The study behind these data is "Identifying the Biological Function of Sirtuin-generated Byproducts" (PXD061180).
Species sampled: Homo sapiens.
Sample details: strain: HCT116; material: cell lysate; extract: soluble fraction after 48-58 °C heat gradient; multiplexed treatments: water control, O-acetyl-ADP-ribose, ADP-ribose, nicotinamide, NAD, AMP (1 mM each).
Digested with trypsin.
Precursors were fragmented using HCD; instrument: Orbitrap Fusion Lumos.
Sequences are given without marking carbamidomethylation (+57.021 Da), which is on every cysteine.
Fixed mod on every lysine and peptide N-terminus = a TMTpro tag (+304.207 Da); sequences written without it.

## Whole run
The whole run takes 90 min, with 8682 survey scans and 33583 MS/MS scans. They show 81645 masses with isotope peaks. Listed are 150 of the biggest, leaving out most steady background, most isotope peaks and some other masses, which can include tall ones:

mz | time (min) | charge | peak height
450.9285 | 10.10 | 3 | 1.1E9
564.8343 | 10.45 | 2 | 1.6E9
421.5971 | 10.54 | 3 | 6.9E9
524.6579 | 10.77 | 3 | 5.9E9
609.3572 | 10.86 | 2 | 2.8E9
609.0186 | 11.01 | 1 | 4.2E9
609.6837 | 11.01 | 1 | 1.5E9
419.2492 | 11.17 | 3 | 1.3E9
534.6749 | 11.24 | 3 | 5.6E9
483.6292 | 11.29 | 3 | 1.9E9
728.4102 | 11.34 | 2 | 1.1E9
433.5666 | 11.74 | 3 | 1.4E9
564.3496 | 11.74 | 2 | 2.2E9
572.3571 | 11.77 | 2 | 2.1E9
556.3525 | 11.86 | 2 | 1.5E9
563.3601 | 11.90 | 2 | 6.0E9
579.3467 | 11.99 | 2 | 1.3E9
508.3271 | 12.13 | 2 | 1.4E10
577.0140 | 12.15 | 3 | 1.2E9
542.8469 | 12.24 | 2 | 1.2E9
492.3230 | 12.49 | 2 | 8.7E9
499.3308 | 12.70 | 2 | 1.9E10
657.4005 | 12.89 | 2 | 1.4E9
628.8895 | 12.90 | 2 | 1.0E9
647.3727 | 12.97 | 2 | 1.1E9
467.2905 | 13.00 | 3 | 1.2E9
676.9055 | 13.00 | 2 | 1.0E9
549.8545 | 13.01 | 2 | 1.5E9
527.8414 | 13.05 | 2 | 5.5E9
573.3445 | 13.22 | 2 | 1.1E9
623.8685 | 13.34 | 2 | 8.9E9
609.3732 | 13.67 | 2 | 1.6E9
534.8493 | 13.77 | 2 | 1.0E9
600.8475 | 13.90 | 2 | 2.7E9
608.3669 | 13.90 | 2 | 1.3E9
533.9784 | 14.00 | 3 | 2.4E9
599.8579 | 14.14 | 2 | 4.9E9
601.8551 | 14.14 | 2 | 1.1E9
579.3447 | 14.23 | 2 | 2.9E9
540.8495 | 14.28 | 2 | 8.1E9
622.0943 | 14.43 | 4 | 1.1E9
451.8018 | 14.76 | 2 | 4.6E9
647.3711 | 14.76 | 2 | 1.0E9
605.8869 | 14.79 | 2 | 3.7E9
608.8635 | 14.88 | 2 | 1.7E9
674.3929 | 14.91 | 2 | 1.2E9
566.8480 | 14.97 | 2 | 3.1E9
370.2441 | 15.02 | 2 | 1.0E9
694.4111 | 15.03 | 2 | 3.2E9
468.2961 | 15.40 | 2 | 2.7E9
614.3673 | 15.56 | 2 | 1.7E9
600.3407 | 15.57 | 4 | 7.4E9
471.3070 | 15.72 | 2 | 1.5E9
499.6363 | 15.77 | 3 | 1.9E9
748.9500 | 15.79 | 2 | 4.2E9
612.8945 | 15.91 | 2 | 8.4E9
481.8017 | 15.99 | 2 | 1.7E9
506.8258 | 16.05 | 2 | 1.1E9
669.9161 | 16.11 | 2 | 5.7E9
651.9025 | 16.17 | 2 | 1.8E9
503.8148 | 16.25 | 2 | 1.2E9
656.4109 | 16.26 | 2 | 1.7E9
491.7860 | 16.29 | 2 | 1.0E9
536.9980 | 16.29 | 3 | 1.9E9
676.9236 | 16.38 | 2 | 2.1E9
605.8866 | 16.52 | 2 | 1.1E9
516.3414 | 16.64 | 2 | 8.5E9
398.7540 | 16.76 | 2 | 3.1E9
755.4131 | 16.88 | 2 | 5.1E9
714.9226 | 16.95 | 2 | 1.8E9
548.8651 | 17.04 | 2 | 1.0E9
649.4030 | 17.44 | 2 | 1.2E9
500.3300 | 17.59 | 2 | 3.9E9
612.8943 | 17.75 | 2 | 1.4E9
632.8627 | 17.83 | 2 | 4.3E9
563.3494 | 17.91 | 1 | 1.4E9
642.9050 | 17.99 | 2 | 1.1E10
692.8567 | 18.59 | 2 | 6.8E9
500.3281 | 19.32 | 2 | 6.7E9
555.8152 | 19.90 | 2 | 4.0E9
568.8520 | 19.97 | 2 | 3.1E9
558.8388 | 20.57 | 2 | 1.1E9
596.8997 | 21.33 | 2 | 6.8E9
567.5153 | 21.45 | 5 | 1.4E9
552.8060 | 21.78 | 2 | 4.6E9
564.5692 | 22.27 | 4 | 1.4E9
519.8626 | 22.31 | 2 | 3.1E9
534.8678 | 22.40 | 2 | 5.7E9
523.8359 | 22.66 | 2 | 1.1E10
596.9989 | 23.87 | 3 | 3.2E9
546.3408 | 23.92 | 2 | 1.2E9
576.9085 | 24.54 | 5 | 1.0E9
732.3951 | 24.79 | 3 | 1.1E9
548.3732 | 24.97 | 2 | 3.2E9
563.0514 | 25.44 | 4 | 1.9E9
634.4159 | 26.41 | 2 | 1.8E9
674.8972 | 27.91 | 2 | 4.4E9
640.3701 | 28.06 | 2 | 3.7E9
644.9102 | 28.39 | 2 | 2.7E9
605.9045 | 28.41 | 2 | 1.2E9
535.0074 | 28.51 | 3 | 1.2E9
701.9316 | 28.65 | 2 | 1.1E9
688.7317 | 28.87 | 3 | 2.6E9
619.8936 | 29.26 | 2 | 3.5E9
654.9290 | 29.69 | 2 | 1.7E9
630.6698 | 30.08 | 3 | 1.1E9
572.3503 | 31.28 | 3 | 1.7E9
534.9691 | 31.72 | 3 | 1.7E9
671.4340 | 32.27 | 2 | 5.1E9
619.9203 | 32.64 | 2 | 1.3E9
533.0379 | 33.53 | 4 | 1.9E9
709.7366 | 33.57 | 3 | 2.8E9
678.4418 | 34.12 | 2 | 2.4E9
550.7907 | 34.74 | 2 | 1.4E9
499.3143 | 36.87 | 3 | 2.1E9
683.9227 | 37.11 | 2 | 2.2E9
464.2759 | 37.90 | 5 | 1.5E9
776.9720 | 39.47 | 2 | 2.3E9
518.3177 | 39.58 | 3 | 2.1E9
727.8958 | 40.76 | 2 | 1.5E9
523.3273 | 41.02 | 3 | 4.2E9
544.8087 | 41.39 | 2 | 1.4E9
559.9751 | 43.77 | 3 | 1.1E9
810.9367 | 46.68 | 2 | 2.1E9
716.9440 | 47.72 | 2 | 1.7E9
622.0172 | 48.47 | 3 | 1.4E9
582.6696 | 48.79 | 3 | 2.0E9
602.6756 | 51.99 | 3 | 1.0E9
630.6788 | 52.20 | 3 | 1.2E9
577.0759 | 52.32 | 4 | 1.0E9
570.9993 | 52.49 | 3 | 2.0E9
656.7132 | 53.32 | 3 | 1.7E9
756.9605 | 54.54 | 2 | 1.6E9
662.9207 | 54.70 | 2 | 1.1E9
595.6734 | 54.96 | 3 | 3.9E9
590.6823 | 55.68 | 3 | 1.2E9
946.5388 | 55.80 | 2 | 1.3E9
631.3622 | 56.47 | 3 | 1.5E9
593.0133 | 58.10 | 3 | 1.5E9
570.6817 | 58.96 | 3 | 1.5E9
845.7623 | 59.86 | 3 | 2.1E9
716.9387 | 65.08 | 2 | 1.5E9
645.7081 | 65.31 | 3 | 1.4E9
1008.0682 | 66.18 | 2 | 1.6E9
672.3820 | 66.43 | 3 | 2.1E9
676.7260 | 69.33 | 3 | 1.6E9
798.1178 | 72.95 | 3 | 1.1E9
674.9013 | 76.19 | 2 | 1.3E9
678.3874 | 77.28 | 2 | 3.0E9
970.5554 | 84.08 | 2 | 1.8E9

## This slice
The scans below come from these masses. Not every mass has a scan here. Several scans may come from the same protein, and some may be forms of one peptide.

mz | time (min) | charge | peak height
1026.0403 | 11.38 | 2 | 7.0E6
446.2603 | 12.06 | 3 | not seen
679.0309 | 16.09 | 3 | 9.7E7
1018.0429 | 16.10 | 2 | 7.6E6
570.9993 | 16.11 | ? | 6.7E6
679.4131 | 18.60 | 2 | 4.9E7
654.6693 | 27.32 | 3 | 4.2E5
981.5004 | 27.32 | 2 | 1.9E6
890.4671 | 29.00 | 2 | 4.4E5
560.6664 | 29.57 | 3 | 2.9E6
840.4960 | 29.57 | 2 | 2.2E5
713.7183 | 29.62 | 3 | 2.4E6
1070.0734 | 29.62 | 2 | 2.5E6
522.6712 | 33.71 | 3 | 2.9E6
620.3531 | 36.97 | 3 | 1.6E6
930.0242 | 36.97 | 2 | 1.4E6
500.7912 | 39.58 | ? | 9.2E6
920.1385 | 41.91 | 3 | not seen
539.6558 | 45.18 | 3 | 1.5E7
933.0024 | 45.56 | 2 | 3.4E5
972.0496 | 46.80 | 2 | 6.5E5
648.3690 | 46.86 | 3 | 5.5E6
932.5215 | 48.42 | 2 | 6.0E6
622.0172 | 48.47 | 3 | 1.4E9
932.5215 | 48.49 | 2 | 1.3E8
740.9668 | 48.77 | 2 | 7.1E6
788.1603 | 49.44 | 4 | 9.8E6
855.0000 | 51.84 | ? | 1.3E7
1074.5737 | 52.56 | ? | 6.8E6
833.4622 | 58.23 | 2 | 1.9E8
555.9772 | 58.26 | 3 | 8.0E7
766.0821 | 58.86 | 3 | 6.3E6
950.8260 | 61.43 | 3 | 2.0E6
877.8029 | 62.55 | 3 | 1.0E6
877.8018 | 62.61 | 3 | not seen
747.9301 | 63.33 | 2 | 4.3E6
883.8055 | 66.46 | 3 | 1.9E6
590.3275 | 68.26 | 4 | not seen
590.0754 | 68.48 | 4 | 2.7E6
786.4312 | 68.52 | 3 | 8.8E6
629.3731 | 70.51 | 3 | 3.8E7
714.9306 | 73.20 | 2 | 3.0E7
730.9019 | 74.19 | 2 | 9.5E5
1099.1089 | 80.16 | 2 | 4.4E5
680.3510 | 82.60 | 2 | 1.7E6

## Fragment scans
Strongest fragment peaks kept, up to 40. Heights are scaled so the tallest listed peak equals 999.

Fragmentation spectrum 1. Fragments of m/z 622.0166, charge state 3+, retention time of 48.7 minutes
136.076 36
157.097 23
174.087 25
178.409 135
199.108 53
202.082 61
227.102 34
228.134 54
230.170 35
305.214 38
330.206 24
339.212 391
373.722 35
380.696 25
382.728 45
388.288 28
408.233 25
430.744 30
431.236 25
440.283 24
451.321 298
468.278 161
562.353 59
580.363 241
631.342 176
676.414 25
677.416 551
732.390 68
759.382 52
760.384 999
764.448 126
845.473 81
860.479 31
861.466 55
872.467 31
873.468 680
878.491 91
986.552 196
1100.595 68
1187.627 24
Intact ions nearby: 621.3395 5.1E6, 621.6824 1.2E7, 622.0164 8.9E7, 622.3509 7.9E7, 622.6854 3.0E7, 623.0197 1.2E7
Matched peaks: y1+ +K 451.321, y2+ +E 580.363, y3+ +P 677.416, y3++ 339.212, y4+ +S 764.448, y4++ 382.728, y5+ +N 878.491, b1+ +Y 468.278, b2+ +Y 631.342, b3+ +E 760.384, b4+ +I 873.468, b5+ +L 986.552, b6+ +N 1100.595, b7+ +S 1187.627, y2-H2O+ 562.353, y3-H2O++ 330.206, y4-H2O++ 373.722, y5-H2O+ 860.479, y5-NH3+ 861.466, y5-H2O++ 430.744, y5-NH3++ 431.236, a1+ 440.283, a3+ 732.390, a4+ 845.473, int. NS-CO 174.087, int. PE-CO 199.108, int. NS 202.082, int. PE 227.102, int. LN 228.134, immonium Y 136.076, intact tag 305.214
Hits:
1) YYEILNSPEK, confident

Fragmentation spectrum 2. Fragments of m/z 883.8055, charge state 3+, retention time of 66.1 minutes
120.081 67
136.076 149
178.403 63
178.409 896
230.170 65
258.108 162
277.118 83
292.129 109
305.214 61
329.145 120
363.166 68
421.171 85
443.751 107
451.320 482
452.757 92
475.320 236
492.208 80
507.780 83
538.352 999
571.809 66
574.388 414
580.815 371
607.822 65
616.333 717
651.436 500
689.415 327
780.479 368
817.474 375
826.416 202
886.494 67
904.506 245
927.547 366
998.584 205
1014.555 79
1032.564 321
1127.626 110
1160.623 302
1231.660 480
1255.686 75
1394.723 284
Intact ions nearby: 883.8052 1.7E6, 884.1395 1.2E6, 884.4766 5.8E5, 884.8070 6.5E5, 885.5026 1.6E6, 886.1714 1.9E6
Matched peaks: y1+ +K 451.320, y2+ +S 538.352, y3+ +I 651.436, y4+ +E 780.479, y5+ +F 927.547, y6+ +A 998.584, y7+ +E 1127.626, y8+ +Q 1255.686, b2+ +GI 475.320, b3+ +V 574.388, b4+ +D 689.415, b5+ +Q 817.474, b6+ +S 904.506, b7+ +Q 1032.564, b8+ +Q 1160.623, b9+ +A 1231.660, b10+ +Y 1394.723, b6-H2O+ 886.494, b7-H2O+ 1014.555, int. QE 258.108, int. FE 277.118, int. YQ 292.129, int. QEA 329.145, int. QAY 363.166, int. YQE 421.171, int. AYQE 492.208, immonium F 120.081, immonium Y 136.076, intact tag 305.214
Hits:
1) GIVDQSQQAYQEAFEISK, confident

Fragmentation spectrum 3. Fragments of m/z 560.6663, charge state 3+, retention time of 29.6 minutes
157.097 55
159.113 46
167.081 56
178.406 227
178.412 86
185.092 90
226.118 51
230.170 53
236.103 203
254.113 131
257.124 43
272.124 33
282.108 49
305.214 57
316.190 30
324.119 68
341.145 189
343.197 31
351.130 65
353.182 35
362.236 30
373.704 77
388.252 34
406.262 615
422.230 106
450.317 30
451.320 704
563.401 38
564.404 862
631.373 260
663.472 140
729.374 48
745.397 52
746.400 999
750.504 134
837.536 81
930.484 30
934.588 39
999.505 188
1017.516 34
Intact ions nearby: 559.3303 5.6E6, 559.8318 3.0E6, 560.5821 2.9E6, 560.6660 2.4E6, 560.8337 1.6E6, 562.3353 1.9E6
Matched peaks: y1+ +K 451.320, y2+ +L 564.404, y3+ +V 663.472, y4+ +S 750.504, y5+ +S 837.536, y6+ +P 934.588, b1+ +T 406.262, b3+ +PQ 631.373, b4+ +D 746.400, b6+ +PS 930.484, b7+ +S 1017.516, b4-NH3+ 729.374, b7-H2O+ 999.505, int. PS-CO 157.097, int. PS-H2O 167.081, int. PS 185.092, int. PQ 226.118, int. PSS-H2O 254.113, int. PSS 272.124, int. PQD 341.145, intact tag 305.214
Hits:
1) TPQDPSSVLK, confident

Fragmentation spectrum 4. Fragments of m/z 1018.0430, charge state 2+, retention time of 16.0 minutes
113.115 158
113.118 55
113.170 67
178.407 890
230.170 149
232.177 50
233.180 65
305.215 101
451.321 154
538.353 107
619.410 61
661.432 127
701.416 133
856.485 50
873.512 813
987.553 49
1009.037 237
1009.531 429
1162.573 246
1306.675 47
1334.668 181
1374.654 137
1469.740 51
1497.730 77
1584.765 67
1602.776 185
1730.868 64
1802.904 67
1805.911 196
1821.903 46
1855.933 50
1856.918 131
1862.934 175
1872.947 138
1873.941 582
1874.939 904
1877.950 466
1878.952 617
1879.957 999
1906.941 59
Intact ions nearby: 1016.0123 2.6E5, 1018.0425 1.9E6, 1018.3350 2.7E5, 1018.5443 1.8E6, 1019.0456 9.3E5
Matched peaks: y1+ +K 451.321, y2+ +S 538.353, y3+ +Y 701.416, y7+ 1162.573, y9+ +PD 1374.654, b3+ +SIR 661.432, b5+ +PD 873.512, b6+ +N 987.553, b9+ +MSE 1334.668, b10+ +Y 1497.730, b11+ +S 1584.765, b5-NH3+ 856.485, a9+ 1306.675, a10+ 1469.740, precursor-H2O++ 1009.037, precursor-NH3++ 1009.531, intact tag 305.215
Hits:
1) SIRPDNMSEYSK, confident

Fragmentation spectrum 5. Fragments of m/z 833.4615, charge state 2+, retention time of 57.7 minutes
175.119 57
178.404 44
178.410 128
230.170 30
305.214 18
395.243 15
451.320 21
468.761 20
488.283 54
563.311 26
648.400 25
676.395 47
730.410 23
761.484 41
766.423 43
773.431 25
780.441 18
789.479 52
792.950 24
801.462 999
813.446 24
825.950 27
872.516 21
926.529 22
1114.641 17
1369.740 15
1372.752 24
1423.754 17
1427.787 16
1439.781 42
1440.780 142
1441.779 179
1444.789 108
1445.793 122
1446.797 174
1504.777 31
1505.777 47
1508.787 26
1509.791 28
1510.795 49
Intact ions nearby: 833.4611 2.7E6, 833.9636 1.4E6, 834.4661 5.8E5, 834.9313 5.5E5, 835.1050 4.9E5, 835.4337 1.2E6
Matched peaks: y1+ +R 175.119, y4+ +ALE 488.283, y6+ +LE 730.410, b3+ +GNS 563.311, b4+ +I 676.395, b5+ +I 789.479, y7-CH4SO+ 813.446, y8-CH4SO+ 926.529, b6-CH4SO+ 872.516, b8-CH4SO+ 1114.641, a4+ 648.400, a5+ 761.484, precursor-CH4SO++ 801.462, intact tag 305.214
Hits:
1) GNSIIM(ox)LEALER, fairly confident

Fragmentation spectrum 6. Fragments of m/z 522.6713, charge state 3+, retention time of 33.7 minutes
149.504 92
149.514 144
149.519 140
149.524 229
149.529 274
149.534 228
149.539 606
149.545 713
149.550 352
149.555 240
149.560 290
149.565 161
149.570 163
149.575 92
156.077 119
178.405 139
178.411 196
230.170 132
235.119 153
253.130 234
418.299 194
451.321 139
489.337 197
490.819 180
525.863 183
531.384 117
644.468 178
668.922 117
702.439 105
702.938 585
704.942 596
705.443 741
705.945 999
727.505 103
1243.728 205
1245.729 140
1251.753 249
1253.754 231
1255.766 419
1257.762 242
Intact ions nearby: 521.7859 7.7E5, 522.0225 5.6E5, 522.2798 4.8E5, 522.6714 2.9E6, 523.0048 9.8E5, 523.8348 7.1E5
Matched peaks: b1+ +L 418.299, b4++ +SLK 525.863
Hits:
1) LSLKLNGGR, tentative
2) LLSKPPFR, doubtful
More than one sequence is compatible with the scan.

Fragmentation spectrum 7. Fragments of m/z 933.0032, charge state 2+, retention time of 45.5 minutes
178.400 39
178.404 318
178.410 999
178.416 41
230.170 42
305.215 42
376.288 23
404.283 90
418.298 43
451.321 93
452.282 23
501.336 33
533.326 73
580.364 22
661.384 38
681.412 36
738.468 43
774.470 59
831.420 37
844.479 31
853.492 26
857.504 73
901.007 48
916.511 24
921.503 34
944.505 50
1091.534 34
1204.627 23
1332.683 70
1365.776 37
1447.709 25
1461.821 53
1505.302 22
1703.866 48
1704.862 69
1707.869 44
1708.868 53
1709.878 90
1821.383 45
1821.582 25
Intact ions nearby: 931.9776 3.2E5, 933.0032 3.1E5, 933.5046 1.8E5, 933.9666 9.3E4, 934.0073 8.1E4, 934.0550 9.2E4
Matched peaks: y1+ +K 451.321, y2+ +E 580.364, y3+ +T 681.412, y4+ +Y 844.479, y6+ +CS 1091.534, y7+ +L 1204.627, y9+ +GA 1332.683, y10+ +D 1447.709, b1+ +L 418.298, b2+ +D 533.326, b4+ +GA 661.384, b5+ +L 774.470, intact tag 305.215
Hits:
1) LDGALCSYTEK, confident

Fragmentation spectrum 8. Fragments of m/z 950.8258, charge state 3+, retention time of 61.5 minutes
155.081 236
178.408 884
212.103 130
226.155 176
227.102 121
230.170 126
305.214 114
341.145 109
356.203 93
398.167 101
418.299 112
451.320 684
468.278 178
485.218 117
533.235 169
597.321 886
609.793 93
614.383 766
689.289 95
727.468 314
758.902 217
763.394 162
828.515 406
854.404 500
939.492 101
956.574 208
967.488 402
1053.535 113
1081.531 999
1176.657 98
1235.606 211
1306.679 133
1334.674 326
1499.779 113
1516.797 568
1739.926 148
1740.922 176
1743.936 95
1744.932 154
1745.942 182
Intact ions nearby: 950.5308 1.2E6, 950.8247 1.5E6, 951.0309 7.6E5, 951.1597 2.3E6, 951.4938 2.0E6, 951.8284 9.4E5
Matched peaks: y1+ +K 451.320, y2+ +Y 614.383, y3+ +L 727.468, y4+ +T 828.515, y5+ +Q 956.574, y7+ +GY 1176.657, y10+ +PEN 1516.797, y10++ 758.902, b1+ +Y 468.278, b2+ +E 597.321, b4+ +PC 854.404, b5+ +L 967.488, b6+ +N 1081.531, b8+ +PG 1235.606, b9+ +V 1334.674, y10-NH3+ 1499.779, a5+ 939.492, a6+ 1053.535, a9+ 1306.679, int. PG 155.081, int. NP 212.103, int. EP 227.102, int. PEN 341.145, int. PENG 398.167, int. PCLN 485.218, int. PENGYQ 689.289, intact tag 305.214
Hits:
1) YEPCLNPGVPENGYQTLYK, confident

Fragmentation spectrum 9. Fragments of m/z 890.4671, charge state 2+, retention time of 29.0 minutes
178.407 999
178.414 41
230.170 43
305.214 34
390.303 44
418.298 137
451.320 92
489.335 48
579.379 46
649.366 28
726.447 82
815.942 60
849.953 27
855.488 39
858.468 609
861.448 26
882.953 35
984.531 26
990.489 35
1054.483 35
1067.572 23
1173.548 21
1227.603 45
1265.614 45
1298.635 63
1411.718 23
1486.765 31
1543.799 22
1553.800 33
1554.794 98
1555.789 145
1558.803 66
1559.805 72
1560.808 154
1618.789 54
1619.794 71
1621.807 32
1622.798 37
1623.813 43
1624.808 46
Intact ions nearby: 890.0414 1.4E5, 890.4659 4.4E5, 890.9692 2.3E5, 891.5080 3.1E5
Matched peaks: y1+ +K 451.320, y2+ +Q 579.379, y3+ +F 726.447, y4+ +E 855.488, y5+ +E 984.531, b1+ +L 418.298, b2+ +A 489.335, b3+ +C 649.366, b6+ +M(ox)EE 1054.483, y6-CH4SO+ 1067.572, y7-CH4SO+ 1227.603, y8-CH4SO+ 1298.635, b5-CH4SO+ 861.448, b6-CH4SO+ 990.489, b8-CH4SO+ 1265.614, a1+ 390.303, precursor-CH4SO++ 858.468, intact tag 305.214
Hits:
1) LACM(ox)EEFQK, confident

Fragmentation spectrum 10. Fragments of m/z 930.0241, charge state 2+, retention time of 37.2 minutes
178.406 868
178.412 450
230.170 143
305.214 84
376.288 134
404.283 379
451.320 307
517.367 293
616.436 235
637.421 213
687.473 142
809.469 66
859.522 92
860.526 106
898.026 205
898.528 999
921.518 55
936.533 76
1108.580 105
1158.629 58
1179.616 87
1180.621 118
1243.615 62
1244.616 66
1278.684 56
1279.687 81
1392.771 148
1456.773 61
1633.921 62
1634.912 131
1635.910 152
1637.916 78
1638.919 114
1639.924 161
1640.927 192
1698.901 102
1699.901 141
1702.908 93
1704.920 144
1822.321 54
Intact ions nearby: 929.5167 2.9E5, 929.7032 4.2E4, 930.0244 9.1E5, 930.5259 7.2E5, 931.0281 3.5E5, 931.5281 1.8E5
Matched peaks: y1+ +K 451.320, y3+ +SV 637.421, y9+ 1243.615, b1+ +V 404.283, b2+ +L 517.367, b3+ +V 616.436, b4+ +A 687.473, b6+ +GD 859.522, y6-CH4SO+ 936.533, y8-CH4SO+ 1108.580, y9-CH4SO+ 1179.616, y10-CH4SO+ 1278.684, b9-CH4SO+ 1158.629, a1+ 376.288, precursor-CH4SO++ 898.026, precursor-NH3++ 921.518, intact tag 305.214, y9-CH4SO+ M+1 1180.621, y9+ M+1 1244.616, y10-CH4SO+ M+1 1279.687
Hits:
1) VLVAGDTM(ox)DSVK, confident

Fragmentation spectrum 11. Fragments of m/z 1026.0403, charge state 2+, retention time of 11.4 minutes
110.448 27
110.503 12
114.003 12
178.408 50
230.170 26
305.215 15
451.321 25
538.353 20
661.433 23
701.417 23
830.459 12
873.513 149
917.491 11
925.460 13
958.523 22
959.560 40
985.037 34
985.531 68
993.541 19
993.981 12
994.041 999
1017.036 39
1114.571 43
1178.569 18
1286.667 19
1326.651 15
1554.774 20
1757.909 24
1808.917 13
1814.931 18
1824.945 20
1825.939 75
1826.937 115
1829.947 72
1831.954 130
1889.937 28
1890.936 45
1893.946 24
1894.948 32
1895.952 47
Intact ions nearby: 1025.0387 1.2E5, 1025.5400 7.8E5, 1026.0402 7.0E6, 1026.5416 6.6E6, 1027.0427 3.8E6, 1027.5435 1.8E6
Relative to scan 4, the neutral mass is about 15.99 Da heavier. Shared peaks include that scan's b3+, b5+, y1+, y2+ and y3+. Shifted by that mass: that scan's y7+ to 1178.569.
Matched peaks: y1+ +K 451.321, y2+ +S 538.353, y3+ +Y 701.417, y4+ +E 830.459, y5+ +S 917.491, y7+ +NM(ox) 1178.569, b3+ +SIR 661.433, b5+ +PD 873.513, y7-CH4SO+ 1114.571, y9-CH4SO+ 1326.651, b9-CH4SO+ 1286.667, precursor-CH4SO++ 994.041, precursor-H2O++ 1017.036, intact tag 305.215
Hits:
1) SIRPDNM(ox)SEYSK, fairly confident

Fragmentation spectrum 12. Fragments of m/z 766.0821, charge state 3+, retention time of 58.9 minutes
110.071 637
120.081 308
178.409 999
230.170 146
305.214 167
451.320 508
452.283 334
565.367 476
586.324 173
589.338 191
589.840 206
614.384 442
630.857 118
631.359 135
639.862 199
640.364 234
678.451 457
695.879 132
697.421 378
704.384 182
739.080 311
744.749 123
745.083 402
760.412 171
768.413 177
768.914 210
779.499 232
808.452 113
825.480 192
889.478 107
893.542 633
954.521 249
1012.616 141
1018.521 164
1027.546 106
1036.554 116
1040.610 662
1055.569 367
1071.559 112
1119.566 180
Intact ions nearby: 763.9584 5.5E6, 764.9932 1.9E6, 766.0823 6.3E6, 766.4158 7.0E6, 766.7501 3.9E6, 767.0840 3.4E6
Matched peaks: y1+ +K 451.320, y2+ +Y 614.384, y4+ +QM(ox) 889.478, y5+ +E 1018.521, y6+ +T 1119.566, b1+ +F 452.283, b2+ +L 565.367, b3+ +I 678.451, b4+ +T 779.499, b5+ +N 893.542, b6+ +F 1040.610, b7++ +H 589.338, b8++ +T 639.862, b9++ +E 704.384, b10++ +Q 768.413, y3-CH4SO+ 697.421, y4-CH4SO+ 825.480, y5-CH4SO+ 954.521, y6-CH4SO+ 1055.569, b8-H2O++ 630.857, a6+ 1012.616, precursor-CH4SO+++ 744.749, precursor-NH3+++ 760.412, immonium H 110.071, immonium F 120.081, intact tag 305.214, b7++ M+1 589.840, b8-H2O++ M+1 631.359, b8++ M+1 640.364, b10++ M+1 768.914
Hits:
1) FLITNFHTEQM(ox)YK, confident

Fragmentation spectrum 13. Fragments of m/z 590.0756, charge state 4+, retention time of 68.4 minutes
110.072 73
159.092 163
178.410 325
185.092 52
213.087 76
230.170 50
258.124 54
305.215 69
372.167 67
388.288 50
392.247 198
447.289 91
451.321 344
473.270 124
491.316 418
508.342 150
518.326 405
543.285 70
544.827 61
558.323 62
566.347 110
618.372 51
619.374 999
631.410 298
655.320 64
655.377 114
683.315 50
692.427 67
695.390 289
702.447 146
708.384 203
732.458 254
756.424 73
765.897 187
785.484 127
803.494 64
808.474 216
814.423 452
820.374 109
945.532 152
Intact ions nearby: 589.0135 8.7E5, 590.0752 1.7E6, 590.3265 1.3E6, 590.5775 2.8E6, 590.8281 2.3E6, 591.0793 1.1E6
Matched peaks: y1+ +K 451.321, y3+ +GM(ox) 655.377, y4+ +T 756.424, b2+ +AA 447.289, b3+ +A 518.326, b4+ +L 631.410, b5+ +A 702.447, b6+ +T 803.494, y4-CH4SO+ 692.427, b6-H2O+ 785.484, int. NAW 372.167, immonium W 159.092, intact tag 305.215
Hits:
1) AAALATVNAWAEQTGM(ox)K, confident

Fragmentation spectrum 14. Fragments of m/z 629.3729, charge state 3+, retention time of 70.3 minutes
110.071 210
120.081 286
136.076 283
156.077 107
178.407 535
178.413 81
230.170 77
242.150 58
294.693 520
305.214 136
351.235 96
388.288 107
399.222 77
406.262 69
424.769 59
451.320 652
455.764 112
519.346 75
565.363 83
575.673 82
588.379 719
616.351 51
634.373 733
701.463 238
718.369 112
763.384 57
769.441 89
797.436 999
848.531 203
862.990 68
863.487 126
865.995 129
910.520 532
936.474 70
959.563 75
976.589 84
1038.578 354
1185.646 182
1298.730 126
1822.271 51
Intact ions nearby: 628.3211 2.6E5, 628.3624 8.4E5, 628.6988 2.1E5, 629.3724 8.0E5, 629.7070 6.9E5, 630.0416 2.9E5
Matched peaks: y1+ +K 451.320, y2+ +H 588.379, y2++ 294.693, y3+ +L 701.463, y3++ 351.235, y4+ +F 848.531, y4++ 424.769, y5+ +Q 976.589, b1+ +T 406.262, b2+ +I 519.346, b3+ +D 634.373, b4+ +Y 797.436, b5+ +I 910.520, b6+ +Q 1038.578, b7+ +F 1185.646, b8+ +L 1298.730, y5-NH3+ 959.563, a4+ 769.441, int. IQ 242.150, immonium H 110.071, immonium F 120.081, immonium Y 136.076, intact tag 305.214
Hits:
1) TIDYIQFLHK, confident

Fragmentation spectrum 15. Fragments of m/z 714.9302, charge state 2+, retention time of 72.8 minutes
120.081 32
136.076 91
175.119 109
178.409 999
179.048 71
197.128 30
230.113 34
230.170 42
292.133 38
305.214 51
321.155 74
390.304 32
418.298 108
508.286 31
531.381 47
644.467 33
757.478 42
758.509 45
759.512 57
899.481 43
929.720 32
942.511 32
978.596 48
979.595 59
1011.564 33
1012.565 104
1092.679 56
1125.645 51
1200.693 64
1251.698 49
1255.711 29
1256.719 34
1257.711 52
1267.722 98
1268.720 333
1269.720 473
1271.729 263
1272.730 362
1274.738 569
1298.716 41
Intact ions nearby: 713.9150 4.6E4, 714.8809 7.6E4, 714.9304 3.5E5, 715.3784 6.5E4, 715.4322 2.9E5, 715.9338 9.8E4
Matched peaks: y1+ +R 175.119, y4+ +GLY 508.286, y8+ 1011.564, b1+ +L 418.298, b2+ +L 531.381, b3+ +L 644.467, b4+ +N 758.509, b6+ +YG 978.596, y2-NH3+ 321.155, a1+ 390.304, immonium Y 136.076, intact tag 305.214
Hits:
1) LLLNYGLYR, fairly confident

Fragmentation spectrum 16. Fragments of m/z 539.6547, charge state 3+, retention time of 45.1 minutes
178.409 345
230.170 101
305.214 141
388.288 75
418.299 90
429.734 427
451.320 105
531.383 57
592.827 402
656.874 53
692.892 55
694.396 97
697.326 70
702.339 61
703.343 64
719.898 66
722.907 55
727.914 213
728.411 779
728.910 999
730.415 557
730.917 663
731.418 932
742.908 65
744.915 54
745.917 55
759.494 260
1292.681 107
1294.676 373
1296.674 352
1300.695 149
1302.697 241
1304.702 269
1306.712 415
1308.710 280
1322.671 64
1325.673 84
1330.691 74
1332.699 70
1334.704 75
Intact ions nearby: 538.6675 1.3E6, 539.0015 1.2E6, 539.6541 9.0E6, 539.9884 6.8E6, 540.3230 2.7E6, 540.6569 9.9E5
Matched peaks: y1+ +K 451.320, y4++ +QE(na)Q 429.734, b1+ +L 418.299, b2+ +L 531.383, b4+ +LD 759.494, intact tag 305.214
Hits:
1) LLLDQEQK + a sodium ion in place of a proton (+21.982 Da) (site open), tentative

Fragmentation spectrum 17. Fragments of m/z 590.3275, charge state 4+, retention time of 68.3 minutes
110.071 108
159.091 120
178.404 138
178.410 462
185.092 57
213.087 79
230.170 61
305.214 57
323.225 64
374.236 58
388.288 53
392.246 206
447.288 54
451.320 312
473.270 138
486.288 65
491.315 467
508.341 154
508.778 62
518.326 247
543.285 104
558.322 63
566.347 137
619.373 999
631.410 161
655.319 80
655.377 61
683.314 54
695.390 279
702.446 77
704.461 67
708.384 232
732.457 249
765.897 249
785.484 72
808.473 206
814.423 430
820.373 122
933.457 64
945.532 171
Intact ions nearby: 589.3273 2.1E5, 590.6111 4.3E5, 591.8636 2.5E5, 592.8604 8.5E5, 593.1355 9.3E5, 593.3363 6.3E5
Matched peaks: y1+ +K 451.320, y3+ +GM(ox) 655.377, b2+ +AA 447.288, b3+ +A 518.326, b4+ +L 631.410, b5+ +A 702.446, b6-H2O+ 785.484, immonium W 159.091, intact tag 305.214
Hits:
1) AAALATVNAWAEQTGM(ox)K isolated at M+1, leaning

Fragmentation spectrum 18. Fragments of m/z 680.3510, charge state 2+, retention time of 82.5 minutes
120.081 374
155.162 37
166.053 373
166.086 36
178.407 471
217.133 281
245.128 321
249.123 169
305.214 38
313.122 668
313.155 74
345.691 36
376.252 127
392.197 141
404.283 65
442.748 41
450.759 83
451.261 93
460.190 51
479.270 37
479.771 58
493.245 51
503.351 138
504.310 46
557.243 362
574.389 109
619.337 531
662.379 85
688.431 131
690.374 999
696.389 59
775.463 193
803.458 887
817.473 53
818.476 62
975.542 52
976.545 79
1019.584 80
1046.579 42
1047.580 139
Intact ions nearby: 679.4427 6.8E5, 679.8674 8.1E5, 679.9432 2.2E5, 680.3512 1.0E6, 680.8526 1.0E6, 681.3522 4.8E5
Matched peaks: y1+ +M(ox) 166.053, y2+ +F 313.122, y3+ +F 460.190, y4+ +P 557.243, b1+ +A 376.252, b2+ +Q 504.310, b3+ +D 619.337, b4+ +A 690.374, b5+ +L 803.458, b7+ +PF 1047.580, y2-CH4SO+ 249.123, y4-CH4SO+ 493.245, a4+ 662.379, a5+ 775.463, a7+ 1019.584, int. PF-CO 217.133, int. PF 245.128, int. PFF 392.197, immonium F 120.081, intact tag 305.214
Hits:
1) AQDALPFFM(ox), confident

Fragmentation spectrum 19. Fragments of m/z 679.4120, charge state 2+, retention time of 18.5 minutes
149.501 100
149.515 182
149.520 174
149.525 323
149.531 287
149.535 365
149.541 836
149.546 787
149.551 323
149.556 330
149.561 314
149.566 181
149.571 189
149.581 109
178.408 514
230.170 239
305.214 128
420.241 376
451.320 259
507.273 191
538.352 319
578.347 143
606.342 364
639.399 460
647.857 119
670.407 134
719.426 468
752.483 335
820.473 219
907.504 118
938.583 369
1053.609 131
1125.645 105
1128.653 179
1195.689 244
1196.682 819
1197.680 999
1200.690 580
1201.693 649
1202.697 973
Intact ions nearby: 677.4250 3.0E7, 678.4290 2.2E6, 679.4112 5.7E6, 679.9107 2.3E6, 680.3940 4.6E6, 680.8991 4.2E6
Matched peaks: y1+ +K 451.320, y2+ +S 538.352, y3+ +T 639.399, y4+ +L 752.483, y6+ +SV 938.583, b1+ +D 420.241, b2+ +S 507.273, b3+ +V 606.342, b4+ +L 719.426, b5+ +T 820.473, b6+ +S 907.504, a3+ 578.347, precursor-H2O++ 670.407, intact tag 305.214
Hits:
1) DSVLTSK, confident

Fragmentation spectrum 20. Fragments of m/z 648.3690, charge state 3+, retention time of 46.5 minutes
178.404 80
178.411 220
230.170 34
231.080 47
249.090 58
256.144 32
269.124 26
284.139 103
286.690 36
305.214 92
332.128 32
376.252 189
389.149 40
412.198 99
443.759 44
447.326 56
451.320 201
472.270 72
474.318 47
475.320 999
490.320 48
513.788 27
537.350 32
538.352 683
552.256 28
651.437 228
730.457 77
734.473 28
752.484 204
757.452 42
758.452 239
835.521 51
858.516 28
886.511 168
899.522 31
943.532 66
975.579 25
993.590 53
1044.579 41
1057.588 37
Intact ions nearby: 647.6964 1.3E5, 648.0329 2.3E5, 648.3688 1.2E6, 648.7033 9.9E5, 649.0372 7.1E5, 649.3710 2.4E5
Matched peaks: y1+ +K 451.320, y2+ +S 538.352, y3+ +L 651.437, y4+ +T 752.484, y5+ +M(ox) 899.522, y7+ +GT 1057.588, b1+ +A 376.252, b2+ +V 475.320, b4+ +PW 758.452, b5+ +Q 886.511, b6+ +G 943.532, b7+ +T 1044.579, y4-H2O+ 734.473, y5-CH4SO+ 835.521, y7-CH4SO+ 993.590, a2+ 447.326, a4+ 730.457, a5+ 858.516, int. TM(ox)-H2O 231.080, int. TM(ox) 249.090, int. PW-CO 256.144, int. PW 284.139, int. PWQ 412.198, intact tag 305.214
Hits:
1) AVPWQGTM(ox)TLSK, confident

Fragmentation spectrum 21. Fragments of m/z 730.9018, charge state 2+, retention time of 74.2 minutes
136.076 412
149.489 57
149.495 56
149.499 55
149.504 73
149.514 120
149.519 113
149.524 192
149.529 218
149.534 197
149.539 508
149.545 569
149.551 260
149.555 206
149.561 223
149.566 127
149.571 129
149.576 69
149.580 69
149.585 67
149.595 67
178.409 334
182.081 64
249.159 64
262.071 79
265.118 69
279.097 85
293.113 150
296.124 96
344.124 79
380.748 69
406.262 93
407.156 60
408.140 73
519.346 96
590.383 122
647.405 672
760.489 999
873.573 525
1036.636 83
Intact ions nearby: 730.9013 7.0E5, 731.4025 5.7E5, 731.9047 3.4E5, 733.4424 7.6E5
Matched peaks: y1+ +Y 182.081, y2+ +N 296.124, b1+ +T 406.262, b2+ +I 519.346, b3+ +A 590.383, b4+ +G 647.405, b5+ +I 760.489, b6+ +I 873.573, b7+ +Y 1036.636, y2-NH3+ 279.097, y3-H2O+ 407.156, y3-NH3+ 408.140, int. YE-CO 265.118, int. YE 293.113, immonium Y 136.076
Hits:
1) TIAGIIYENY, confident

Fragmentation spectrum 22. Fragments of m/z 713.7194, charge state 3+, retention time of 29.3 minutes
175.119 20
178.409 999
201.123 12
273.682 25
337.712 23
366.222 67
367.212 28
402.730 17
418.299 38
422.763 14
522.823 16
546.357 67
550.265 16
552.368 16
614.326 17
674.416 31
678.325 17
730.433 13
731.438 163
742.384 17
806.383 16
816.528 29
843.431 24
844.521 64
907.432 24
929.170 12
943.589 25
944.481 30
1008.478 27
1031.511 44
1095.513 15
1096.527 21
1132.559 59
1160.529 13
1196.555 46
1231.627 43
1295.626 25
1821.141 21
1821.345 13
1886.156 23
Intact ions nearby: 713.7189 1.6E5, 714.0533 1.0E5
Matched peaks: y1+ +R 175.119, y4+ +M(ox)ID 550.265, y5+ +Q 678.325, y6+ +Q 806.383, y7+ +T 907.432, y8+ +T 1008.478, y9+ +S 1095.513, y10+ +T 1196.555, y11+ +V 1295.626, b1+ +L 418.299, b2+ +Q 546.357, b3+ +Q 674.416, b4+ +G 731.438, b5+ +I 844.521, b6+ +V 943.589, y5-CH4SO+ 614.326, y6-CH4SO+ 742.384, y7-CH4SO+ 843.431, y8-CH4SO+ 944.481, y9-CH4SO+ 1031.511, y10-CH4SO+ 1132.559, y11-CH4SO+ 1231.627, a5+ 816.528
Hits:
1) LQQGIVTSTTQQM(ox)IDR, confident

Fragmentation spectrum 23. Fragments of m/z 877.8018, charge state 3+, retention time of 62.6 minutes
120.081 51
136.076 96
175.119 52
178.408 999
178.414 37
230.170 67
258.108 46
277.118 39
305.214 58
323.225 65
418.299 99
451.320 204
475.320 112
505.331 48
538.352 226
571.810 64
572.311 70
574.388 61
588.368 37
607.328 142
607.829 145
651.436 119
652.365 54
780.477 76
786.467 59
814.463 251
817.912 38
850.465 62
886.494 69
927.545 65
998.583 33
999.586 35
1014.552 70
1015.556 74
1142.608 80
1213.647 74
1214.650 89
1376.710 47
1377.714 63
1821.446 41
Relative to scan 2, the neutral mass is about 18.01 Da lighter. Shared peaks include scan 2's b2+, b3+, y1+, y2+, y3+, y4+, y5+ and y6+. Shifted by that mass: scan 2's b6+ to 886.494, b7+ to 1014.552, b8+ to 1142.608, b9+ to 1213.647, b10+ to 1376.710.
Matched peaks: y1+ +K 451.320, y2+ +S 538.352, y3+ +I 651.436, y4+ +E 780.477, y5+ +F 927.545, y6+ +A 998.583, b2+ +GI 475.320, b3+ +V 574.388, b6+ +D(-h2o)QS 886.494, b7+ +Q 1014.552, b8+ +Q 1142.608, b9+ +A 1213.647, b10+ +Y 1376.710, immonium F 120.081, immonium Y 136.076, intact tag 305.214, y6+ M+1 999.586, b7+ M+1 1015.556, b9+ M+1 1214.650, b10+ M+1 1377.714
Hits:
1) GIVD(-h2o)QSQQAYQEAFEISK, tentative
2) GIVDQS(-h2o)QQAYQEAFEISK, doubtful
Too few site-determining ions to place the modification firmly.

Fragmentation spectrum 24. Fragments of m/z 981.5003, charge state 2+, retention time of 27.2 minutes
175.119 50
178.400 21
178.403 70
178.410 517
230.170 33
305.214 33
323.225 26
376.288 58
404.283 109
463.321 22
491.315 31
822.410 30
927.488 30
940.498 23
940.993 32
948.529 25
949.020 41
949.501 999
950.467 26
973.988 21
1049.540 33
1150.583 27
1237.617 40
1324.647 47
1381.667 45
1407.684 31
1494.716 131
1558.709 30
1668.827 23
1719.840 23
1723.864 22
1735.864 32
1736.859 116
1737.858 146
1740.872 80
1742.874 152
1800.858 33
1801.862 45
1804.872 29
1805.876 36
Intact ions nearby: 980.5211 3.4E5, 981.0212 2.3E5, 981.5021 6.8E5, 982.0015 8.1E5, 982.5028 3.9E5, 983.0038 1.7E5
Matched peaks: y1+ +R 175.119, y7+ 822.410, y8+ +Q 950.467, y9+ +V 1049.540, y10+ +T 1150.583, y11+ +S 1237.617, y12+ +S 1324.647, y14+ +SM(ox) 1558.709, b1+ +V 404.283, b2+ +S 491.315, y13-CH4SO+ 1407.684, y14-CH4SO+ 1494.716, b7-CH4SO+ 948.529, b11-NH3+ 1381.667, a1+ 376.288, a2+ 463.321, precursor-CH4SO++ 949.501, intact tag 305.214
Hits:
1) VSM(ox)SSTVQGSNIFER, confident

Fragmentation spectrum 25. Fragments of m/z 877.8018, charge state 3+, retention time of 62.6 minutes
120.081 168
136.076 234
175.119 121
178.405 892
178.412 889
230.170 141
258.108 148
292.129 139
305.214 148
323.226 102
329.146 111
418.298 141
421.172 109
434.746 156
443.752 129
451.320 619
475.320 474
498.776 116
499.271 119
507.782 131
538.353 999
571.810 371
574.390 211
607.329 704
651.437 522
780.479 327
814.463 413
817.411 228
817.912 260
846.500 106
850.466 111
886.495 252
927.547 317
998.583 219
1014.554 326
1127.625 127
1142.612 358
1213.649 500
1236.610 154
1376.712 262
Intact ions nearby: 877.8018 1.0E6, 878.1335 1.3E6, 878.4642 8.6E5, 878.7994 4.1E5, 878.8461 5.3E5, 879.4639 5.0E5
Relative to scan 2, the neutral mass is about 18.01 Da lighter. The peaks in common include that scan's b3+, y1+, y2+, y3+, y4+, y5+, y6+ and y7+. Shifted by that mass: scan 2's b6+ to 886.495, b7+ to 1014.554, b8+ to 1142.612, b9+ to 1213.649, b10+ to 1376.712.
Matched peaks: y1+ +K 451.320, y2+ +S 538.353, y3+ +I 651.437, y4+ +E 780.479, y5+ +F 927.547, y6+ +A 998.583, y7+ +E 1127.625, b2+ +GI 475.320, b3+ +V 574.390, b6+ +D(-h2o)QS 886.495, b7+ +Q 1014.554, b8+ +Q 1142.612, b9+ +A 1213.649, b10+ +Y 1376.712, int. QE 258.108, int. YQ 292.129, int. QEA 329.146, int. YQE 421.172, immonium F 120.081, immonium Y 136.076, intact tag 305.214
Hits:
1) GIVD(-h2o)QSQQAYQEAFEISK, tentative
2) GIVDQS(-h2o)QQAYQEAFEISK, doubtful
Too few site-determining ions to place the modification firmly.

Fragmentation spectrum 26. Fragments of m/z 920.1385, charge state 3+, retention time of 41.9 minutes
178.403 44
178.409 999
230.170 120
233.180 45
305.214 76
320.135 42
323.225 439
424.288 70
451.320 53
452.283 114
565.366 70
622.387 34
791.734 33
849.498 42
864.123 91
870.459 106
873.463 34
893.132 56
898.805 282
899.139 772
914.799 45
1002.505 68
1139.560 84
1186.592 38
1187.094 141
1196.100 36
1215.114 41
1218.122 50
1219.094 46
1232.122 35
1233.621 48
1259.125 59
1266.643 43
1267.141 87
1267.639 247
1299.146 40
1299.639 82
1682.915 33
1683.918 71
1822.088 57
Matched peaks: no assignments
Hits: none found

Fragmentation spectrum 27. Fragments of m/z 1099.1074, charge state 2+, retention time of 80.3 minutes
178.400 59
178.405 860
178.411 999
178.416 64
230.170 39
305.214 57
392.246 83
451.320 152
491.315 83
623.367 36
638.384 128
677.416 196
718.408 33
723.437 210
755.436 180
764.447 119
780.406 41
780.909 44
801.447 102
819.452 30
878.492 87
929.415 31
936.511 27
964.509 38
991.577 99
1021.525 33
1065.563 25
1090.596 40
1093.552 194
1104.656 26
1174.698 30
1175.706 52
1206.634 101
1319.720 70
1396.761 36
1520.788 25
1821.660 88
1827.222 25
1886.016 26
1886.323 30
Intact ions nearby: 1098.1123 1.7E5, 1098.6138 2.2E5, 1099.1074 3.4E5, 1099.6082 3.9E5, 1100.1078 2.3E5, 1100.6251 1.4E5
Compared with scan 1, this peptide measures about 333.17 Da heavier. Shared peaks include that scan's y1+, y3+, y4+ and y5+. Moved by the same mass: scan 1's b1+ to 801.447 (b4+ here), b2+ to 964.509 (b5+ here), b3+ to 1093.552 (b6+ here), b4+ to 1206.634 (b7+ here), b5+ to 1319.720 (b8+ here).
Matched peaks: y1+ +K 451.320, y3+ +PE 677.416, y4+ +S 764.447, y5+ +N 878.492, y6+ +L 991.577, y7+ +I 1104.656, y9+ +YE 1396.761, b1+ +S 392.246, b2+ +V 491.315, b3+ +F 638.384, b4+ +Y 801.447, b5+ +Y 964.509, b6+ +E 1093.552, b7+ +I 1206.634, b8+ +L 1319.720, b10+ +NS 1520.788, a5+ 936.511, a6+ 1065.563, precursor-NH3++ 1090.596, intact tag 305.214
Hits:
1) SVFYYEILNSPEK, confident

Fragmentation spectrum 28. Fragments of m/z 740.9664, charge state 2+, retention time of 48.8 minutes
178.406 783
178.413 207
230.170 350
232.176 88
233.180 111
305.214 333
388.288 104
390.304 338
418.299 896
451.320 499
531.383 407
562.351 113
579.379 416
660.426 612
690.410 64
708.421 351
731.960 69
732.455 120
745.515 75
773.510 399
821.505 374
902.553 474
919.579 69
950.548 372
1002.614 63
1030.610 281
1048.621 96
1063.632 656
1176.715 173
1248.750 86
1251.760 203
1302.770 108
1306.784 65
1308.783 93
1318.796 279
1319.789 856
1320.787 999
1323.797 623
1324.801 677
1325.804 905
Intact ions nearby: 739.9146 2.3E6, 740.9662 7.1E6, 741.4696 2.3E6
Matched peaks: y1+ +K 451.320, y2+ +Q 579.379, y3+ +E 708.421, y4+ +L 821.505, y5+ +E 950.548, y6+ +I 1063.632, b1+ +I 418.299, b2+ +I 531.383, b3+ +E 660.426, b4+ +L 773.510, b5+ +E 902.553, b6+ +Q 1030.610, y2-NH3+ 562.351, y3-H2O+ 690.410, a1+ 390.304, a4+ 745.515, a6+ 1002.614, precursor-H2O++ 731.960, precursor-NH3++ 732.455, intact tag 305.214
Hits:
1) IIELEQK, confident

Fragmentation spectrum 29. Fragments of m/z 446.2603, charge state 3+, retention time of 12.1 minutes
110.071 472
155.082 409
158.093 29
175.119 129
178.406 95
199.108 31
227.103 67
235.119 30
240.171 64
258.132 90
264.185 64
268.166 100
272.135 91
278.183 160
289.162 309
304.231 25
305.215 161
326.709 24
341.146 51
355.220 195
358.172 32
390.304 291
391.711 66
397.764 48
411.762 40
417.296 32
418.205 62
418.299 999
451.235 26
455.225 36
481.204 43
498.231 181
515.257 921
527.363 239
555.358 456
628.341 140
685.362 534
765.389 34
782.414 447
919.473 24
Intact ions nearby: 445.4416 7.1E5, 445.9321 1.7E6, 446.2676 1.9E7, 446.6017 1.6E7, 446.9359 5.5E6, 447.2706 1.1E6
Matched peaks: y1+ +R 175.119, y2+ +N 289.162, y3+ +E 418.205, y4+ +P 515.257, y4++ 258.132, y5+ +L 628.341, y6+ +G 685.362, y7+ +P 782.414, y7++ 391.711, y8+ +H 919.473, b1+ +L 418.299, b2+ +H 555.358, b2++ 278.183, b3++ +P 326.709, b4++ +G 355.220, b5++ +L 411.762, y1-NH3+ 158.093, y2-NH3+ 272.135, y4-NH3+ 498.231, y7-NH3+ 765.389, y8-H2O++ 451.235, a1+ 390.304, a2+ 527.363, int. PG 155.082, int. PE-CO 199.108, int. PE 227.103, int. HP 235.119, int. PGL 268.166, int. PEN 341.146, immonium H 110.071, intact tag 305.215
Hits:
1) LHPGLPENR, confident

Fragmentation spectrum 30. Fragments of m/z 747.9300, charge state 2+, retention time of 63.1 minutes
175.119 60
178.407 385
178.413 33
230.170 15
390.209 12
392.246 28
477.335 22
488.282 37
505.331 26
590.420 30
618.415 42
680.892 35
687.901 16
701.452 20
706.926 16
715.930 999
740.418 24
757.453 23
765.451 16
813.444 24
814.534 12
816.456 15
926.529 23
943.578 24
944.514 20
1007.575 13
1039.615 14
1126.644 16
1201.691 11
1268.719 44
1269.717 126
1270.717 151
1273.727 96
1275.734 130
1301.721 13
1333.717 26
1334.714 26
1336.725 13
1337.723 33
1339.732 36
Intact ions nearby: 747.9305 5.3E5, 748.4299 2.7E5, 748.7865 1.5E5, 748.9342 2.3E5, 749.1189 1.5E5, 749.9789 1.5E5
Against scan 5, the neutral mass is about 171.06 Da lighter. The peaks in common include scan 5's y1+ and y4+. Moved by the same mass: that scan's b3+ to 392.246 (b1+ here), b4+ to 505.331 (b2+ here), b5+ to 618.415 (b3+ here).
Matched peaks: y1+ +R 175.119, y4+ +ALE 488.282, b1+ +S 392.246, b2+ +I 505.331, b3+ +I 618.415, b4+ +M(ox) 765.451, b6+ +LE 1007.575, y7-CH4SO+ 813.444, y8-CH4SO+ 926.529, y9-CH4SO+ 1039.615, b4-CH4SO+ 701.452, b5-CH4SO+ 814.534, b6-CH4SO+ 943.578, a2+ 477.335, a3+ 590.420, precursor-CH4SO++ 715.930
Hits:
1) SIIM(ox)LEALER, fairly confident

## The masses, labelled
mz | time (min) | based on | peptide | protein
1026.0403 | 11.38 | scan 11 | SIRPDNM(ox)SEYSK | HDAC1 (or a close relative)
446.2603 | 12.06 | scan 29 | LHPGLPENR | CARMIL1
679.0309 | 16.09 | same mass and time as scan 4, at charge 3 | SIRPDNMSEYSK | HDAC1 (or a close relative)
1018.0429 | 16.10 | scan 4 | SIRPDNMSEYSK | HDAC1 (or a close relative)
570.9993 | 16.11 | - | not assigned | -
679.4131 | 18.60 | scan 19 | DSVLTSK | DNAJC8
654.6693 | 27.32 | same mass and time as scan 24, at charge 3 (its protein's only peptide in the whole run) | VSM(ox)SSTVQGSNIFER | SDC4 (rests on one peptide)
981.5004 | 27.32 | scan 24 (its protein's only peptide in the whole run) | VSM(ox)SSTVQGSNIFER | SDC4 (rests on one peptide)
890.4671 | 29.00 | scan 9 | LACM(ox)EEFQK | CKAP5
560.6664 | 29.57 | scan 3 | TPQDPSSVLK | GNL1
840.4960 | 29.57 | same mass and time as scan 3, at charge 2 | TPQDPSSVLK | GNL1
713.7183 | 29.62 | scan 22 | LQQGIVTSTTQQM(ox)IDR | CARMIL1
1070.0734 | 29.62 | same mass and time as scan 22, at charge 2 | LQQGIVTSTTQQM(ox)IDR | CARMIL1
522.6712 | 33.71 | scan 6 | LSLKLNGGR (uncertain) | SNRPG, if the peptide is right
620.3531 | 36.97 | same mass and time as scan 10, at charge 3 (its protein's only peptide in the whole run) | VLVAGDTM(ox)DSVK | AP2A2 (rests on one peptide)
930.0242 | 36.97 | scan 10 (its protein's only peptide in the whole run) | VLVAGDTM(ox)DSVK | AP2A2 (rests on one peptide)
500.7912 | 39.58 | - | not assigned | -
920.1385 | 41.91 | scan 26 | not assigned | -
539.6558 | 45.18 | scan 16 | LLLDQEQK with a sodium ion in place of a proton (+21.982 Da); the site is not settled (uncertain) | DNAJC8, if the peptide is right
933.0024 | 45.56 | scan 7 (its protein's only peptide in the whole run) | LDGALCSYTEK | UPP1 (rests on one peptide)
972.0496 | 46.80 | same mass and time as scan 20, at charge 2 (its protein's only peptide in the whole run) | AVPWQGTM(ox)TLSK | CST3 (rests on one peptide)
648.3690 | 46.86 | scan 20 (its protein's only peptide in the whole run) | AVPWQGTM(ox)TLSK | CST3 (rests on one peptide)
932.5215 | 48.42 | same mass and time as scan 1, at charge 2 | YYEILNSPEK | YWHAZ (or a close relative)
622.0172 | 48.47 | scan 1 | YYEILNSPEK | YWHAZ (or a close relative)
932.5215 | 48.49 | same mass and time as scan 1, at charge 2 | YYEILNSPEK | YWHAZ (or a close relative)
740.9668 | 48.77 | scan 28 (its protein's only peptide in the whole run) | IIELEQK | SPECC1 (rests on one peptide)
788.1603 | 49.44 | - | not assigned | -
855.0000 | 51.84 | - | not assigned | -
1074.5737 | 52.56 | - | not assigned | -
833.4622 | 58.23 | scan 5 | GNSIIM(ox)LEALER | SNRPG (or a close relative)
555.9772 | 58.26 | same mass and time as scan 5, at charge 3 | GNSIIM(ox)LEALER | SNRPG (or a close relative)
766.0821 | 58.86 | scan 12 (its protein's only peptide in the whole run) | FLITNFHTEQM(ox)YK | ARPC4 (rests on one peptide)
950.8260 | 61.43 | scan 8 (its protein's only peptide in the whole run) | YEPCLNPGVPENGYQTLYK | SEZ6L2 (rests on one peptide)
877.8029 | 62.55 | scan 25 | GIVD(-h2o)QSQQAYQEAFEISK (site uncertain) | YWHAZ
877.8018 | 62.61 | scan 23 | GIVD(-h2o)QSQQAYQEAFEISK (site uncertain) | YWHAZ
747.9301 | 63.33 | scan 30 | SIIM(ox)LEALER | SNRPG (or a close relative)
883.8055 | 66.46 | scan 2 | GIVDQSQQAYQEAFEISK | YWHAZ
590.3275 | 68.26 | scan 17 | AAALATVNAWAEQTGM(ox)K isolated at M+1 (uncertain) | CKAP5, if the peptide is right
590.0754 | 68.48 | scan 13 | AAALATVNAWAEQTGM(ox)K | CKAP5
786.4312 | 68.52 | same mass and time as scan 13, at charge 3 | AAALATVNAWAEQTGM(ox)K | CKAP5
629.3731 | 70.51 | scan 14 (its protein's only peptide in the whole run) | TIDYIQFLHK | MLX (rests on one peptide)
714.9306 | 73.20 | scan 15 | LLLNYGLYR | HDAC1 (or a close relative)
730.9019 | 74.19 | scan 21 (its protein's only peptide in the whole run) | TIAGIIYENY | SBNO1 (rests on one peptide)
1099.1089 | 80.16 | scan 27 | SVFYYEILNSPEK | YWHAZ (or a close relative)
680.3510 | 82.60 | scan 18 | AQDALPFFM(ox) | CKAP5

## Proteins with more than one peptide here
- Scans 1, 2, 23, 25 and 27: 3 peptides of 14-3-3 protein zeta/delta (YWHAZ, P63104). These scans cover residues 140-157 and 175-187 of its 245 residues. 2 of the peptides could also come from a close relative.
- Scans 4, 11 and 15: 2 peptides of Histone deacetylase 1 (HDAC1, Q13547). These scans cover residues 41-49 and 78-89 of its 482 residues. Each could also come from a close relative.
- Scans 5 and 30: 2 peptides of Small nuclear ribonucleoprotein G (SNRPG, P62308). These scans cover residues 64-75 of its 76 residues. Each could also come from a close relative. Scan 6 may belong here too.
- Scans 9, 13 and 18: 3 peptides of Cytoskeleton-associated protein 5 (CKAP5, Q14008). These scans cover residues 617-625, 959-975 and 1038-1046 of its 2032 residues. Scan 17 may belong here too.
- Scans 22 and 29: 2 peptides of F-actin-uncapping protein LRRC16A (CARMIL1, Q5VZK9). These scans cover residues 678-693 and 1215-1223 of its 1371 residues.